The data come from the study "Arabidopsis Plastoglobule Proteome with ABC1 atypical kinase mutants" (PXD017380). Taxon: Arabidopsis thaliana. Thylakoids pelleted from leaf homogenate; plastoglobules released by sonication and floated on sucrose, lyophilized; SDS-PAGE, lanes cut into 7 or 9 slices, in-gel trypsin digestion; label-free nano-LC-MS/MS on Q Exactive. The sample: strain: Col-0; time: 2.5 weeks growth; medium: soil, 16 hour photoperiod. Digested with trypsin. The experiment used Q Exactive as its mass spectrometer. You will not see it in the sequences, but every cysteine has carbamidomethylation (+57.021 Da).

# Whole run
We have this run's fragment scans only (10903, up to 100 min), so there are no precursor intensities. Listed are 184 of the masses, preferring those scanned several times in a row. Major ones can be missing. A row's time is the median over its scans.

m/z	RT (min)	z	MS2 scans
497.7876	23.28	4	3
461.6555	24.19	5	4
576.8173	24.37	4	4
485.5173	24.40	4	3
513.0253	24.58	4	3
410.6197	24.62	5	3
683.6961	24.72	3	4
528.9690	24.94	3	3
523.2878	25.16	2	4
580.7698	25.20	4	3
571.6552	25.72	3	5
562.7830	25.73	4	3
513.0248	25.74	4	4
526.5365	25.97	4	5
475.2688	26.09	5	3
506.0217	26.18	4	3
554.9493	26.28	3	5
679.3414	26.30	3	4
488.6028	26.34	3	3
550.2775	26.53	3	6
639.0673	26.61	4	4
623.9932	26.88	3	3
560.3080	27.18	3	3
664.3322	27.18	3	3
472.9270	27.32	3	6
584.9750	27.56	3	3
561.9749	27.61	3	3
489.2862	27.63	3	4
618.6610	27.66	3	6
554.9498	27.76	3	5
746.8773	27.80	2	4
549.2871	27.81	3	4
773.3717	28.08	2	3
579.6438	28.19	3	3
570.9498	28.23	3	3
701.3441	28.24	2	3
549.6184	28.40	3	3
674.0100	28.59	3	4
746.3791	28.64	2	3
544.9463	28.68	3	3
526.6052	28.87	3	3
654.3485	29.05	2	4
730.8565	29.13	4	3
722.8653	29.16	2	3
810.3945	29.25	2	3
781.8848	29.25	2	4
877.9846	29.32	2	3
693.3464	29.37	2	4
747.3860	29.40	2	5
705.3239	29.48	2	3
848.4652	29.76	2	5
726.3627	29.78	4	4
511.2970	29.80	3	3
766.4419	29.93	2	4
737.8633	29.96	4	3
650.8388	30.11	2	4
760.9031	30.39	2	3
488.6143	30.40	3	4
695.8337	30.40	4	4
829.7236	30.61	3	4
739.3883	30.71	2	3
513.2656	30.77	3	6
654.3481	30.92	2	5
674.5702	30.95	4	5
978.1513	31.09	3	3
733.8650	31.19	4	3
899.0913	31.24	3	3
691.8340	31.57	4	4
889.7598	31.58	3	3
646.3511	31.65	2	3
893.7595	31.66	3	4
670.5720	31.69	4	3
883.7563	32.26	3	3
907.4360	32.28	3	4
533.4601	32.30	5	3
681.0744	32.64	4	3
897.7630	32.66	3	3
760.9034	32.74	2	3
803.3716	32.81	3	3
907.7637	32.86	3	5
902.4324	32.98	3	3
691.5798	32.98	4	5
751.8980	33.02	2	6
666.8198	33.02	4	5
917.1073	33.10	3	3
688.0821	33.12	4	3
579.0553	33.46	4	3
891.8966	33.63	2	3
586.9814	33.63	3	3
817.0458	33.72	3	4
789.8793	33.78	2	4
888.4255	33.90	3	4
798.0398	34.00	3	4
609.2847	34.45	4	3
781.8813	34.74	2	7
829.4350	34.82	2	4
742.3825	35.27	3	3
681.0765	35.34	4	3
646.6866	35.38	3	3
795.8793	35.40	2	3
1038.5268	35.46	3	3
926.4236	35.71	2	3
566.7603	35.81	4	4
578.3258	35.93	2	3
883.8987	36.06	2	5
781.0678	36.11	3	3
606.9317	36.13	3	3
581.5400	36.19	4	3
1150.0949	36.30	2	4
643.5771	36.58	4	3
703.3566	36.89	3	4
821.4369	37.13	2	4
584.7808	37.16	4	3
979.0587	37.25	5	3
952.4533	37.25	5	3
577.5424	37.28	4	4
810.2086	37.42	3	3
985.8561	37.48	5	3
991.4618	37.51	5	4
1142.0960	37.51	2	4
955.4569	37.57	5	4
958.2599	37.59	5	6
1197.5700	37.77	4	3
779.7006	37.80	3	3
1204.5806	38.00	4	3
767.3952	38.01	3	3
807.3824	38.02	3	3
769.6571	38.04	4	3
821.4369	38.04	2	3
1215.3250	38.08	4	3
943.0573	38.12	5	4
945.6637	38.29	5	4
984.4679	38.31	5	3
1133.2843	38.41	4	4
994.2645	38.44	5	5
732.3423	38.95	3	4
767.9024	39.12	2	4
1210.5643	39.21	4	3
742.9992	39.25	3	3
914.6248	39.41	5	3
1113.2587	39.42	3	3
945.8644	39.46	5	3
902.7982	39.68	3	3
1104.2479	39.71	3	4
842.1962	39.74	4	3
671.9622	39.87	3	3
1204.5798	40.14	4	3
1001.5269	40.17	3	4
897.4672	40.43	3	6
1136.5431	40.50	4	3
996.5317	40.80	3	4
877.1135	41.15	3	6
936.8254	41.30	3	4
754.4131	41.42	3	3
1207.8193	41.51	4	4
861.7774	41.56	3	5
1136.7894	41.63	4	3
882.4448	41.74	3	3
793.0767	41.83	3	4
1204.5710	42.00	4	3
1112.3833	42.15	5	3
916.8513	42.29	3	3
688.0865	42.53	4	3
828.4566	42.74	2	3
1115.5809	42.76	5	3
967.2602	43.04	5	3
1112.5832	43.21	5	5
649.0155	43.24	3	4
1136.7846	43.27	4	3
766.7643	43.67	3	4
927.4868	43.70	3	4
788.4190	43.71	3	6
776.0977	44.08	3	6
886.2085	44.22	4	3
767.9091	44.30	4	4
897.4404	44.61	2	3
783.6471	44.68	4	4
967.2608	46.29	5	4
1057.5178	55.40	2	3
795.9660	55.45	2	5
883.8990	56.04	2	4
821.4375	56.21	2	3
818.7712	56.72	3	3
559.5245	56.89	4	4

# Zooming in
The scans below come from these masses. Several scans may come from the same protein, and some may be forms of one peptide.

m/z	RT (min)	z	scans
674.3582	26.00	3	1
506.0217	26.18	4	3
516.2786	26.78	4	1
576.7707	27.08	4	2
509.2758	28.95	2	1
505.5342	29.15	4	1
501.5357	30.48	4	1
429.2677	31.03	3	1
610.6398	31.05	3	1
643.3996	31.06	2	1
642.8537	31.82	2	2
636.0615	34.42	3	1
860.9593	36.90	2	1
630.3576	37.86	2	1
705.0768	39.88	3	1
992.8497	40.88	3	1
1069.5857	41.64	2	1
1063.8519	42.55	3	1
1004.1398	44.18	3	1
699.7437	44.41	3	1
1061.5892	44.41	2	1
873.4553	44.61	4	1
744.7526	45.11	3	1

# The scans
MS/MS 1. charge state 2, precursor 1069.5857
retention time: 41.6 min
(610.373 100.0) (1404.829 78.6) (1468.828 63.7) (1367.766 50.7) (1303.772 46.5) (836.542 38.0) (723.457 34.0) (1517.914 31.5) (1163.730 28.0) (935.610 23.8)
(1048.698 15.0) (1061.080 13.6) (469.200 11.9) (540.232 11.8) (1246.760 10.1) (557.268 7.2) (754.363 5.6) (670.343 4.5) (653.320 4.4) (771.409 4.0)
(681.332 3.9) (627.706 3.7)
ID: QLEDALTGM[Oxidation]DLVIIPAGIPR (confidence 0.90)
Fragment ions: y6 (610.373) | y14-64 (1404.829) | y14 (1468.828) | y13 (1367.766) | y8 (836.542) | y7 (723.457) | y15-64 (1517.914) | y11 (1163.730) | y9 (935.610) | y10 (1048.698) | parent-17(2+) (1061.080) | b4-17 (469.200) | b5-17 (540.232) | y12-64 (1246.760) | b5 (557.268) | b7-17 (754.363) | b6 (670.343) | b6-17 (653.320)

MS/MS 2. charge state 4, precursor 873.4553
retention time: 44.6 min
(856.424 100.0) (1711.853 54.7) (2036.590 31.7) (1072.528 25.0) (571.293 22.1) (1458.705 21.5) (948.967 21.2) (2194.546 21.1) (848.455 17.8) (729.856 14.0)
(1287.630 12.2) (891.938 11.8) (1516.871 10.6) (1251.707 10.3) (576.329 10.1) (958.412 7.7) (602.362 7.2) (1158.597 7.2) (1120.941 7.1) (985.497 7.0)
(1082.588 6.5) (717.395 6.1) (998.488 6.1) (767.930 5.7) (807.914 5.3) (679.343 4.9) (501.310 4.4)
ID: MNPLVSLLHLYDVVNAPGVTADVSHMDTGAVVR (confidence 0.90)
Fragment ions: y17(2+) (856.424) | y17 (1711.853) | y10 (1072.528) | y17(3+) (571.293) | y14 (1458.705) | y19(2+) (948.967) | y14(2+) (729.856) | y18(2+) (891.938) | y6 (602.362) | y9 (985.497) | y31(3+) (1082.588) | y7 (717.395) | y20(2+) (998.488) | y16(2+) (807.914) | y13(2+) (679.343) | y5 (501.310)

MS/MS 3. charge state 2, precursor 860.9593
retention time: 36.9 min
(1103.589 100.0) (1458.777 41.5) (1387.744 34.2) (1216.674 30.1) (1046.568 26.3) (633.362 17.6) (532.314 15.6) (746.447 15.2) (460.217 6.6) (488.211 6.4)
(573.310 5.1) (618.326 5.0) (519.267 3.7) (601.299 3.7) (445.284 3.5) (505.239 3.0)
ID: VYAGNLGWNLTSQGLK (confidence 0.99)
Fragment ions: y10 (1103.589) | y14 (1458.777) | y13 (1387.744) | y11 (1216.674) | y9 (1046.568) | y6 (633.362) | y5 (532.314) | y7 (746.447) | b5-17 (488.211) | b6 (618.326) | b6-17 (601.299) | y4 (445.284) | b5 (505.239)

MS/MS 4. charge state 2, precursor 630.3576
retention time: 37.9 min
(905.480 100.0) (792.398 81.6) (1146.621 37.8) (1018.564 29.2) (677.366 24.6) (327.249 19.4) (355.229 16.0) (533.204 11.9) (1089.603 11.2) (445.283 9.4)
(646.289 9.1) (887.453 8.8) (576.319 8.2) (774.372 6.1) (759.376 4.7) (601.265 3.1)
ID: LGALLDTMNALK (confidence 0.99)
Fragment ions: y8 (905.480) | y7 (792.398) | y11 (1146.621) | y9 (1018.564) | y6 (677.366) | y10 (1089.603) | y4 (445.283) | y5 (576.319)

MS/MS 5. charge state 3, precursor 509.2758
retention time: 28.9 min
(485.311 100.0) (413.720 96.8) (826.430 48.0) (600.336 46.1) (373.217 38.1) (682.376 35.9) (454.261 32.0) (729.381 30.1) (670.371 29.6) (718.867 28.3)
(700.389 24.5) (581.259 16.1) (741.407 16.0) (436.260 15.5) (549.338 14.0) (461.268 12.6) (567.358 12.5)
ID: EKITLDPEDPAAVK (confidence 0.90)
Fragment ions: y5 (485.311) | y8(2+) (413.720) | y8 (826.430) | y6 (600.336) | b6-18 (682.376) | y7 (729.381) | b6 (700.389) | PEDPAA internal (581.259) | b5-18 (567.358)

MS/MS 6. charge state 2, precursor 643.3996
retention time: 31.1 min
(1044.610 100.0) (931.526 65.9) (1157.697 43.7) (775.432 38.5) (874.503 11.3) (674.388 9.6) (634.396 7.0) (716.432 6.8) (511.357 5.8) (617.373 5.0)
ID: KLLGVTTLDVAR (confidence 0.99)
Fragment ions: y10 (1044.610) | y9 (931.526) | y11 (1157.697) | y7 (775.432) | y8 (874.503) | y6 (674.388) | parent-18(2+) (634.396) | b5 (511.357)

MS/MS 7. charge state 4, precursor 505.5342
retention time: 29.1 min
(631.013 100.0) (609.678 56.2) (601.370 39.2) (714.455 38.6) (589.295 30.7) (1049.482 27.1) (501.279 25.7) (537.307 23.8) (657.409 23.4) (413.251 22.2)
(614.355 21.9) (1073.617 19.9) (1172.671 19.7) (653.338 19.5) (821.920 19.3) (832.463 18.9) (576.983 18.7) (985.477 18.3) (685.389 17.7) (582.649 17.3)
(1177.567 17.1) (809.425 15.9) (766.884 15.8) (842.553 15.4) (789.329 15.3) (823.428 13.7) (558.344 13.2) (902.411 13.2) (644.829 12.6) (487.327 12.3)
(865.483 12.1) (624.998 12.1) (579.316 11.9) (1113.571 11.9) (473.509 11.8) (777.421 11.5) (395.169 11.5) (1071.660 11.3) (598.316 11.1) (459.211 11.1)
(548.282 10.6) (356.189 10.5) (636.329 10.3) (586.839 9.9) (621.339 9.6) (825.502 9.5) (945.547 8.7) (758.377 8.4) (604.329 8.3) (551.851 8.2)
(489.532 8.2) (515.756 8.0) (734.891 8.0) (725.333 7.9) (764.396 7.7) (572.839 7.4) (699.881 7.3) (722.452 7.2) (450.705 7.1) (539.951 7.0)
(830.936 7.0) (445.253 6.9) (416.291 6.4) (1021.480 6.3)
ID: KPGM[Oxidation]TRDDLFKINAGIVK (confidence 0.99)
Fragment ions: y17(3+) (631.013) | y6 (601.370) | y7 (714.455) | b10(2+) (589.295) | parent-17(4+) (501.279) | b11(2+) (653.338) | b15-18(2+) (821.920) | b10 (1177.567) | b13(2+) (766.884) | y8 (842.553) | b11-17(2+) (644.829) | y5 (487.327) | b17(3+) (624.998) | b10-64 (1113.571) | y17(4+) (473.509) | b8(2+) (459.211) | b13-17(2+) (758.377) | y10(2+) (551.851) | parent-64(4+) (489.532) | b9(2+) (515.756) | b8-17(2+) (450.705) | b15(2+) (830.936) | y4 (416.291)

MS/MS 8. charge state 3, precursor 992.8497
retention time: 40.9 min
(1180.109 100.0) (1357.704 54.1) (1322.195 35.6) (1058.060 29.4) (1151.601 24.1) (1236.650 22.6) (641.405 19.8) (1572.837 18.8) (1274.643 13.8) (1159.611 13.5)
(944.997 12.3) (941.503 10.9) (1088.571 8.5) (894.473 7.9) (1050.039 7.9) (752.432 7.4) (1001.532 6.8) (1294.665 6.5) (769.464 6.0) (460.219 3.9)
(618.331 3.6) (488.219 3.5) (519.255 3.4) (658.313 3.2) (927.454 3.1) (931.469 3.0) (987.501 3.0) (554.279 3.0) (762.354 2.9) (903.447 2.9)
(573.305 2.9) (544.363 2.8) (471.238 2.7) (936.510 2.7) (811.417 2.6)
ID: VYAGNLGWNLTSQGLKDAFGDQPGVLGAK (confidence 0.99)
Fragment ions: y23(2+) (1180.109) | y27(2+) (1357.704) | y26(2+) (1322.195) | y22(2+) (1151.601) | y24(2+) (1236.650) | y7 (641.405) | y16 (1572.837) | y13 (1274.643) | y12 (1159.611) | b18(2+) (944.997) | y10 (941.503) | b10 (1088.571) | y18(2+) (894.473) | y21-17(2+) (1050.039) | y8-17 (752.432) | y20(2+) (1001.532) | y8 (769.464) | b6 (618.331) | b5-17 (488.219) | b7-17 (658.313) | NLGW internal (471.238)

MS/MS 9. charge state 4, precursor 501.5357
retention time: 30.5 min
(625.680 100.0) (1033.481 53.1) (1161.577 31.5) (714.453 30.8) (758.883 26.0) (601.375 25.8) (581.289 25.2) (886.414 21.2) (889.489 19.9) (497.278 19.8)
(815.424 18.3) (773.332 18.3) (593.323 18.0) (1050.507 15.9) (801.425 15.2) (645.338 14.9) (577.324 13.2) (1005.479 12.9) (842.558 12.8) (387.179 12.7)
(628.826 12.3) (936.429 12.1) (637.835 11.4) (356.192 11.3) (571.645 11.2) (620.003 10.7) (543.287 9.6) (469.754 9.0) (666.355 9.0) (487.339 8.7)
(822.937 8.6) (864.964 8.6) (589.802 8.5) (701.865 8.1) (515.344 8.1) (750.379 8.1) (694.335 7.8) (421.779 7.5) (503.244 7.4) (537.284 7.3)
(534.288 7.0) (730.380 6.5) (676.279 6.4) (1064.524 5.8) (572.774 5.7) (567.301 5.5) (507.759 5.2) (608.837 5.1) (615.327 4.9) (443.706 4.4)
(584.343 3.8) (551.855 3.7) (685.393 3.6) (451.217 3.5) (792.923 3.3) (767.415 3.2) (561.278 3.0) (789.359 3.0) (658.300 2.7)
Compared with scan 7, the neutral mass is about 15.99 Da lighter. Shared peaks include that scan's y6, y7, y8 and y10(2+). Shifted by that mass, divided by the ion's charge: that scan's b8(2+) to 451.217, b9(2+) to 507.759, b10 to 1161.577, b10(2+) to 581.289, b11(2+) to 645.338.
ID: KPGMTRDDLFKINAGIVK (confidence 0.90)
Fragment ions: y17(3+) (625.680) | b10 (1161.577) | y7 (714.453) | y6 (601.375) | b10(2+) (581.289) | y16(2+) (889.489) | parent-17(4+) (497.278) | y16(3+) (593.323) | b11(2+) (645.338) | y8 (842.558) | INAG internal (356.192) | b15(2+) (822.937) | b13-17(2+) (750.379) | y8(2+) (421.779) | b10-17(2+) (572.774) | b9(2+) (507.759) | y6-17 (584.343) | y10(2+) (551.855) | b8(2+) (451.217) | PGMTRD internal (658.300)

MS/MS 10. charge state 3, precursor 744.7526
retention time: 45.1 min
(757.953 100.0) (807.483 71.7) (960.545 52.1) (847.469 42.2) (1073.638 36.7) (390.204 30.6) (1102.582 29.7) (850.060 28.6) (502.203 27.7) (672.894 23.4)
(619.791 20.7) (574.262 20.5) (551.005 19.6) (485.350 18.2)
ID: EFNEVVGITGLILTKLDGSAR (confidence 0.90)
Fragment ions: y15(2+) (757.953) | y16(2+) (807.483) | y9 (960.545) | y8 (847.469) | y10 (1073.638) | y4 (390.204) | y13(2+) (672.894)

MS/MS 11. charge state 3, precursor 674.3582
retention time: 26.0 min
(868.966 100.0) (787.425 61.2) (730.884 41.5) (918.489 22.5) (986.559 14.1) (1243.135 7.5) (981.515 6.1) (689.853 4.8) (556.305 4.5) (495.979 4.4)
ID: ANVYLDSSGKHNKFAITR (confidence 0.90)
Fragment ions: y15(2+) (868.966) | y14(2+) (787.425) | y13(2+) (730.884) | y16(2+) (918.489) | y8 (986.559)

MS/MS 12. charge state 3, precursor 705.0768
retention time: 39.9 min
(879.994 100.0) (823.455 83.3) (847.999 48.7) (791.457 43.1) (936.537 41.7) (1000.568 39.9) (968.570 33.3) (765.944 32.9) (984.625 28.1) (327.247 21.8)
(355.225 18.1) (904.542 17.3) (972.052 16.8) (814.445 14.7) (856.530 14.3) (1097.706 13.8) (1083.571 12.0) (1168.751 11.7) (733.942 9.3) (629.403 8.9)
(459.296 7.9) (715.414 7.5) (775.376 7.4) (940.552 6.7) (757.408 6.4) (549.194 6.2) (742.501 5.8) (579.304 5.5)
ID: LGALLDTM[Oxidation]NALKNLGLNVVK (confidence 0.99)
Fragment ions: y16(2+) (879.994) | y15(2+) (823.455) | y16-64(2+) (847.999) | y15-64(2+) (791.457) | y17(2+) (936.537) | y19(2+) (1000.568) | y19-64(2+) (968.570) | y14(2+) (765.944) | y9 (984.625) | y17-64(2+) (904.542) | y18(2+) (972.052) | y15-18(2+) (814.445) | y8 (856.530) | y10 (1097.706) | y11 (1168.751) | y14-64(2+) (733.942) | y6 (629.403) | y4 (459.296) | y13(2+) (715.414)

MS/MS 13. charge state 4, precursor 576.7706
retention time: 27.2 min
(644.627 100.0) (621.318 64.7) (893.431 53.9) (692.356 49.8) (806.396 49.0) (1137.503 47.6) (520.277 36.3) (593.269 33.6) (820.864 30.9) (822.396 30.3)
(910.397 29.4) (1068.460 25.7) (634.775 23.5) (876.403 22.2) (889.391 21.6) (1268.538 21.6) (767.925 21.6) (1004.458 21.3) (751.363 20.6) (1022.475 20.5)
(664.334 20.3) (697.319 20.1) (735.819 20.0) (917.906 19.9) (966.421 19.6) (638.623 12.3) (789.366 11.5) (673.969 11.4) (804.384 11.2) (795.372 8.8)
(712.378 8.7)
ID: TIASPGHGIMAMDESNATCGKR (confidence 0.99)
Fragment ions: y18(3+) (644.627) | y5 (621.318) | y8 (893.431) | y6 (692.356) | y7 (806.396) | y10 (1137.503) | y4 (520.277) | y16(3+) (593.269) | y15(2+) (820.864) | y11(2+) (634.775) | y8-17 (876.403) | y16(2+) (889.391) | y11 (1268.538) | y9-18 (1004.458) | y9 (1022.475) | b7 (664.334) | y20(3+) (697.319) | y13(2+) (735.819) | y17(2+) (917.906) | y18(2+) (966.421) | y7-17 (789.366)

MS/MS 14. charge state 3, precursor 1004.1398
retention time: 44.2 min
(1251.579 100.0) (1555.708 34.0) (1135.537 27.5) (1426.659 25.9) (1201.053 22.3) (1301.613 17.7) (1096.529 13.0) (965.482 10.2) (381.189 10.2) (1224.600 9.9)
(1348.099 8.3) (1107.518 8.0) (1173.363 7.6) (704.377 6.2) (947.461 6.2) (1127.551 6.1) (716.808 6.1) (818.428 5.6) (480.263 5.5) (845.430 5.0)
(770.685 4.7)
ID: GFGFVTMGSIEEAKEAMQMFNSSQIGGR selected as M+1 (confidence 0.90)
Fragment ions: y23(2+) (1251.579) | y14 (1555.708) | y21(2+) (1135.537) | y13 (1426.659) | y22(2+) (1201.053) | y10 (1096.529) | y9 (965.482) | y11 (1224.600) | y7 (704.377) | y9-18 (947.461) | y8 (818.428)

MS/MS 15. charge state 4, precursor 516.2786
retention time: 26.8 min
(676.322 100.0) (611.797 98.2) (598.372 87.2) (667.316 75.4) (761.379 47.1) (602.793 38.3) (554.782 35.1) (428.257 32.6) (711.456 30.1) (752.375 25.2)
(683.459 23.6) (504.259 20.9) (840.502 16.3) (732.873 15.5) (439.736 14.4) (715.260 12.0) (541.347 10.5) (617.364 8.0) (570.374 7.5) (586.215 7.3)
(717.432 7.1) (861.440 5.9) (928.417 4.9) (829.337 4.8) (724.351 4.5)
ID: RLASIGLENTEANRQAYR (confidence 0.99)
Fragment ions: y11(2+) (676.322) | y10(2+) (611.797) | b6 (598.372) | y11-18(2+) (667.316) | y13(2+) (761.379) | y10-18(2+) (602.793) | y9(2+) (554.782) | b7 (711.456) | y13-18(2+) (752.375) | a7 (683.459) | y8(2+) (504.259) | b8 (840.502) | y12(2+) (732.873) | y7(2+) (439.736) | b5 (541.347) | a6 (570.374) | y15(2+) (861.440) | y12-17(2+) (724.351)

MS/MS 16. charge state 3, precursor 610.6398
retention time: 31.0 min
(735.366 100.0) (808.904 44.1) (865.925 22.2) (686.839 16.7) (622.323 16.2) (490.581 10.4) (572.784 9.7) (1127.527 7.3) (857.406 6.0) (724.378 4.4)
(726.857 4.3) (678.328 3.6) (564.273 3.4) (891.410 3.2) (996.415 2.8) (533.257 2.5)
ID: VNFPEVPRGGENEVMR (confidence 0.90)
Fragment ions: y13(2+) (735.366) | y14(2+) (808.904) | y15(2+) (865.925) | y12(2+) (686.839) | y11(2+) (622.323) | y13(3+) (490.581) | y10(2+) (572.784) | y10-17 (1127.527) | y15-17(2+) (857.406) | y13-17(2+) (726.857) | y12-17(2+) (678.328) | y10-17(2+) (564.273) | y8 (891.410)

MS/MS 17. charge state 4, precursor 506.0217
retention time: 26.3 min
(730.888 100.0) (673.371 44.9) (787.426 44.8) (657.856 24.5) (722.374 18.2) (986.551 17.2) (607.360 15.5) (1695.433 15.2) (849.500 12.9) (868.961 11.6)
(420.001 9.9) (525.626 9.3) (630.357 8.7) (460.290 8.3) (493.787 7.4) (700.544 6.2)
Same neutral mass as scan 11, at another charge and at about the same time. Shared peaks include that scan's y8, y13(2+), y14(2+) and y15(2+).
ID: ANVYLDSSGKHNKFAITR (confidence 0.90)
Fragment ions: y13(2+) (730.888) | y12(2+) (673.371) | y14(2+) (787.426) | y13-17(2+) (722.374) | y8 (986.551) | y5 (607.360) | y7 (849.500) | y15(2+) (868.961) | y4 (460.290) | y8(2+) (493.787)

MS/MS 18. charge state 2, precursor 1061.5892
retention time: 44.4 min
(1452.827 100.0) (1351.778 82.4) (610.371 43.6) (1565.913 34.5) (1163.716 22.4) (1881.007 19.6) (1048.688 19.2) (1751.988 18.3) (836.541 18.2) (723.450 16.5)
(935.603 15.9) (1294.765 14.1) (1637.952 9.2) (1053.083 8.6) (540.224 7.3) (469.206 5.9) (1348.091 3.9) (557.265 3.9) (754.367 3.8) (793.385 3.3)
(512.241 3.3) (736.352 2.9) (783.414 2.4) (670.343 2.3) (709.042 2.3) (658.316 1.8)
Against scan 1, the neutral mass is about 15.99 Da lighter. Shared peaks include that scan's b5, b6, y6, y7, y8, y9, y10 and y11. Shifted by that mass: that scan's y13 to 1351.778, y14 to 1452.827.
ID: QLEDALTGMDLVIIPAGIPR (confidence 0.99)
Fragment ions: y14 (1452.827) | y13 (1351.778) | y6 (610.371) | y15 (1565.913) | y11 (1163.716) | y18 (1881.007) | y10 (1048.688) | y17 (1751.988) | y8 (836.541) | y7 (723.450) | y9 (935.603) | y12 (1294.765) | parent-17(2+) (1053.083) | b5-17 (540.224) | b5 (557.265) | b7-17 (754.367) | b6 (670.343)

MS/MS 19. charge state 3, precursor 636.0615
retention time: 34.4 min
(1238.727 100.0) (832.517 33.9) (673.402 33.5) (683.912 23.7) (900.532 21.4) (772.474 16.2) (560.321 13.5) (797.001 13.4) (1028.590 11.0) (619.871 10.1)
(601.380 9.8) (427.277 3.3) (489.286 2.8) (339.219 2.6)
ID: NKALIKPLQQVLANSLR (confidence 0.99)
Fragment ions: y11 (1238.727) | y15(2+) (832.517) | y6 (673.402) | y12(2+) (683.912) | y8 (900.532) | y7 (772.474) | y5 (560.321) | y14(2+) (797.001) | y9 (1028.590) | y11(2+) (619.871) | b4 (427.277) | y4 (489.286)

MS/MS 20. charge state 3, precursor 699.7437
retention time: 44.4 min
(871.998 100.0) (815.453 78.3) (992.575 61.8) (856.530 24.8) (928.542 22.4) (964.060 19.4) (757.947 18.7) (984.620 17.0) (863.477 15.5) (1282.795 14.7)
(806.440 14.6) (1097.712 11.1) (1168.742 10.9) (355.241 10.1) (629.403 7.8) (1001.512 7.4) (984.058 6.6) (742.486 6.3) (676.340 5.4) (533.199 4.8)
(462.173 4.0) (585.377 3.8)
Against scan 12, this peptide measures about 16.00 Da lighter. The peaks in common include that scan's y6, y8, y9, y10 and y11. Shifted by that mass, divided by the ion's charge: scan 12's y14(2+) to 757.947, y15(2+) to 815.453, y16(2+) to 871.998, y17(2+) to 928.542, y18(2+) to 964.060.
ID: LGALLDTMNALKNLGLNVVK (confidence 0.99)
Fragment ions: y16(2+) (871.998) | y15(2+) (815.453) | y19(2+) (992.575) | y8 (856.530) | y17(2+) (928.542) | y18(2+) (964.060) | y14(2+) (757.947) | y9 (984.620) | y16-17(2+) (863.477) | y12 (1282.795) | y15-18(2+) (806.440) | y10 (1097.712) | y11 (1168.742) | b4 (355.241) | y6 (629.403) | y19-17(2+) (984.058) | y7 (742.486)

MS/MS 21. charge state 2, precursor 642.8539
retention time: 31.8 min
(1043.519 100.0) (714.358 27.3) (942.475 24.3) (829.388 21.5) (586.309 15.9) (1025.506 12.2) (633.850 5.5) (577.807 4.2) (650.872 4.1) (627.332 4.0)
ID: IKTLDSGFFTR (confidence 0.99)
Fragment ions: y9 (1043.519) | y6 (714.358) | y8 (942.475) | y7 (829.388) | y10(2+) (586.309) | y9-18 (1025.506) | parent-18(2+) (633.850) | y5 (627.332)

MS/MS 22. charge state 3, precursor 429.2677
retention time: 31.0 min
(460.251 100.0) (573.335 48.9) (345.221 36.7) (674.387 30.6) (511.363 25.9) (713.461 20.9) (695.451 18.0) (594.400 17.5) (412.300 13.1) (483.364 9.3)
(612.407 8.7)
ID: KLLGVTTLDVAR (confidence 0.99)
Fragment ions: y4 (460.251) | y5 (573.335) | y3 (345.221) | y6 (674.387) | b5 (511.363) | b7 (713.461) | b7-18 (695.451) | b6-18 (594.400) | b4 (412.300) | a5 (483.364) | b6 (612.407)

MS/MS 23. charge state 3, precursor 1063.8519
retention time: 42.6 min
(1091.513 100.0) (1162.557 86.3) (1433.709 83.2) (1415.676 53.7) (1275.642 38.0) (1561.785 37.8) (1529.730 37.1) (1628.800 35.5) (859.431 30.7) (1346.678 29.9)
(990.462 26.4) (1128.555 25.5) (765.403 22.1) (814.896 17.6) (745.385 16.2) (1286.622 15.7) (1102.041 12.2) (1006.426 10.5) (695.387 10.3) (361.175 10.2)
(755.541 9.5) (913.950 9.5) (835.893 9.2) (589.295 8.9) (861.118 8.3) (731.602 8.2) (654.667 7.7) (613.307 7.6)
ID: SRGFGFISFESAENVQSALATMNGVEVEGR (confidence 0.99)
Fragment ions: y10 (1091.513) | y11 (1162.557) | y14 (1433.709) | b13 (1415.676) | y12 (1275.642) | y15 (1561.785) | b14 (1529.730) | b15 (1628.800) | y8 (859.431) | y13 (1346.678) | y9 (990.462) | b10 (1128.555) | b7 (765.403) | b15(2+) (814.896) | y7 (745.385) | b12 (1286.622) | y5 (589.295)

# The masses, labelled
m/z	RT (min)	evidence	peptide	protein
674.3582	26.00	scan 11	ANVYLDSSGKHNKFAITR	ACR11
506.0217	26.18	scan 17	ANVYLDSSGKHNKFAITR	ACR11
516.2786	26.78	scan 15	RLASIGLENTEANRQAYR	FBA1
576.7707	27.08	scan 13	TIASPGHGIMAMDESNATCGKR	FBA1
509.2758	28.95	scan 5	EKITLDPEDPAAVK	At2g21870
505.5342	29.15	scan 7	KPGM[Oxidation]TRDDLFKINAGIVK	PMDH2
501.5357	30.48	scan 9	KPGMTRDDLFKINAGIVK	PMDH2
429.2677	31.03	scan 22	KLLGVTTLDVAR	PMDH2
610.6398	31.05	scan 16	VNFPEVPRGGENEVMR	CP33
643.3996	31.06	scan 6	KLLGVTTLDVAR	PMDH2
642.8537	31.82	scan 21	IKTLDSGFFTR	VDE1
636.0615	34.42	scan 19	NKALIKPLQQVLANSLR	ACR11
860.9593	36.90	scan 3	VYAGNLGWNLTSQGLK	CP33
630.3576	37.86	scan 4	LGALLDTMNALK	ACR11
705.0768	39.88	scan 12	LGALLDTM[Oxidation]NALKNLGLNVVK	ACR11
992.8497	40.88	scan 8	VYAGNLGWNLTSQGLKDAFGDQPGVLGAK	CP33
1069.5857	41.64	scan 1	QLEDALTGM[Oxidation]DLVIIPAGIPR	PMDH2
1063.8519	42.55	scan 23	SRGFGFISFESAENVQSALATMNGVEVEGR	CP33
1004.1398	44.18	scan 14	GFGFVTMGSIEEAKEAMQMFNSSQIGGR selected as M+1	CP33
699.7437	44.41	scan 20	LGALLDTMNALKNLGLNVVK	ACR11
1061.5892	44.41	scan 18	QLEDALTGMDLVIIPAGIPR	PMDH2
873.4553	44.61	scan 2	MNPLVSLLHLYDVVNAPGVTADVSHMDTGAVVR	PMDH2
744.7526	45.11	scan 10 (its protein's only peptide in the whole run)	EFNEVVGITGLILTKLDGSAR	CPFTSY (rests on one peptide)

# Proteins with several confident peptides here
- Scans 1, 2, 6, 7, 9, 18 and 22: 4 peptides of Malate dehydrogenase 2, peroxisomal (PMDH2, Q9ZP05). These scans cover residues 64-96, 103-140 and 183-194 of its 354 residues.
- Scans 3, 8, 14, 16 and 23: 5 peptides of RNA-binding protein CP33, chloroplastic (CP33, Q39061). These scans cover residues 158-185, 189-204, 221-249 and 259-288 of its 329 residues.
- Scans 4, 11, 12, 17, 19 and 20: 4 peptides of ACT domain-containing protein ACR11 (ACR11, Q9FZ47). These scans cover residues 107-144 and 261-277 of its 290 residues.
- Scans 13 and 15: 2 peptides of Fructose-bisphosphate aldolase 1, chloroplastic (FBA1, Q9SJU4). These scans cover residues 62-100 of its 399 residues.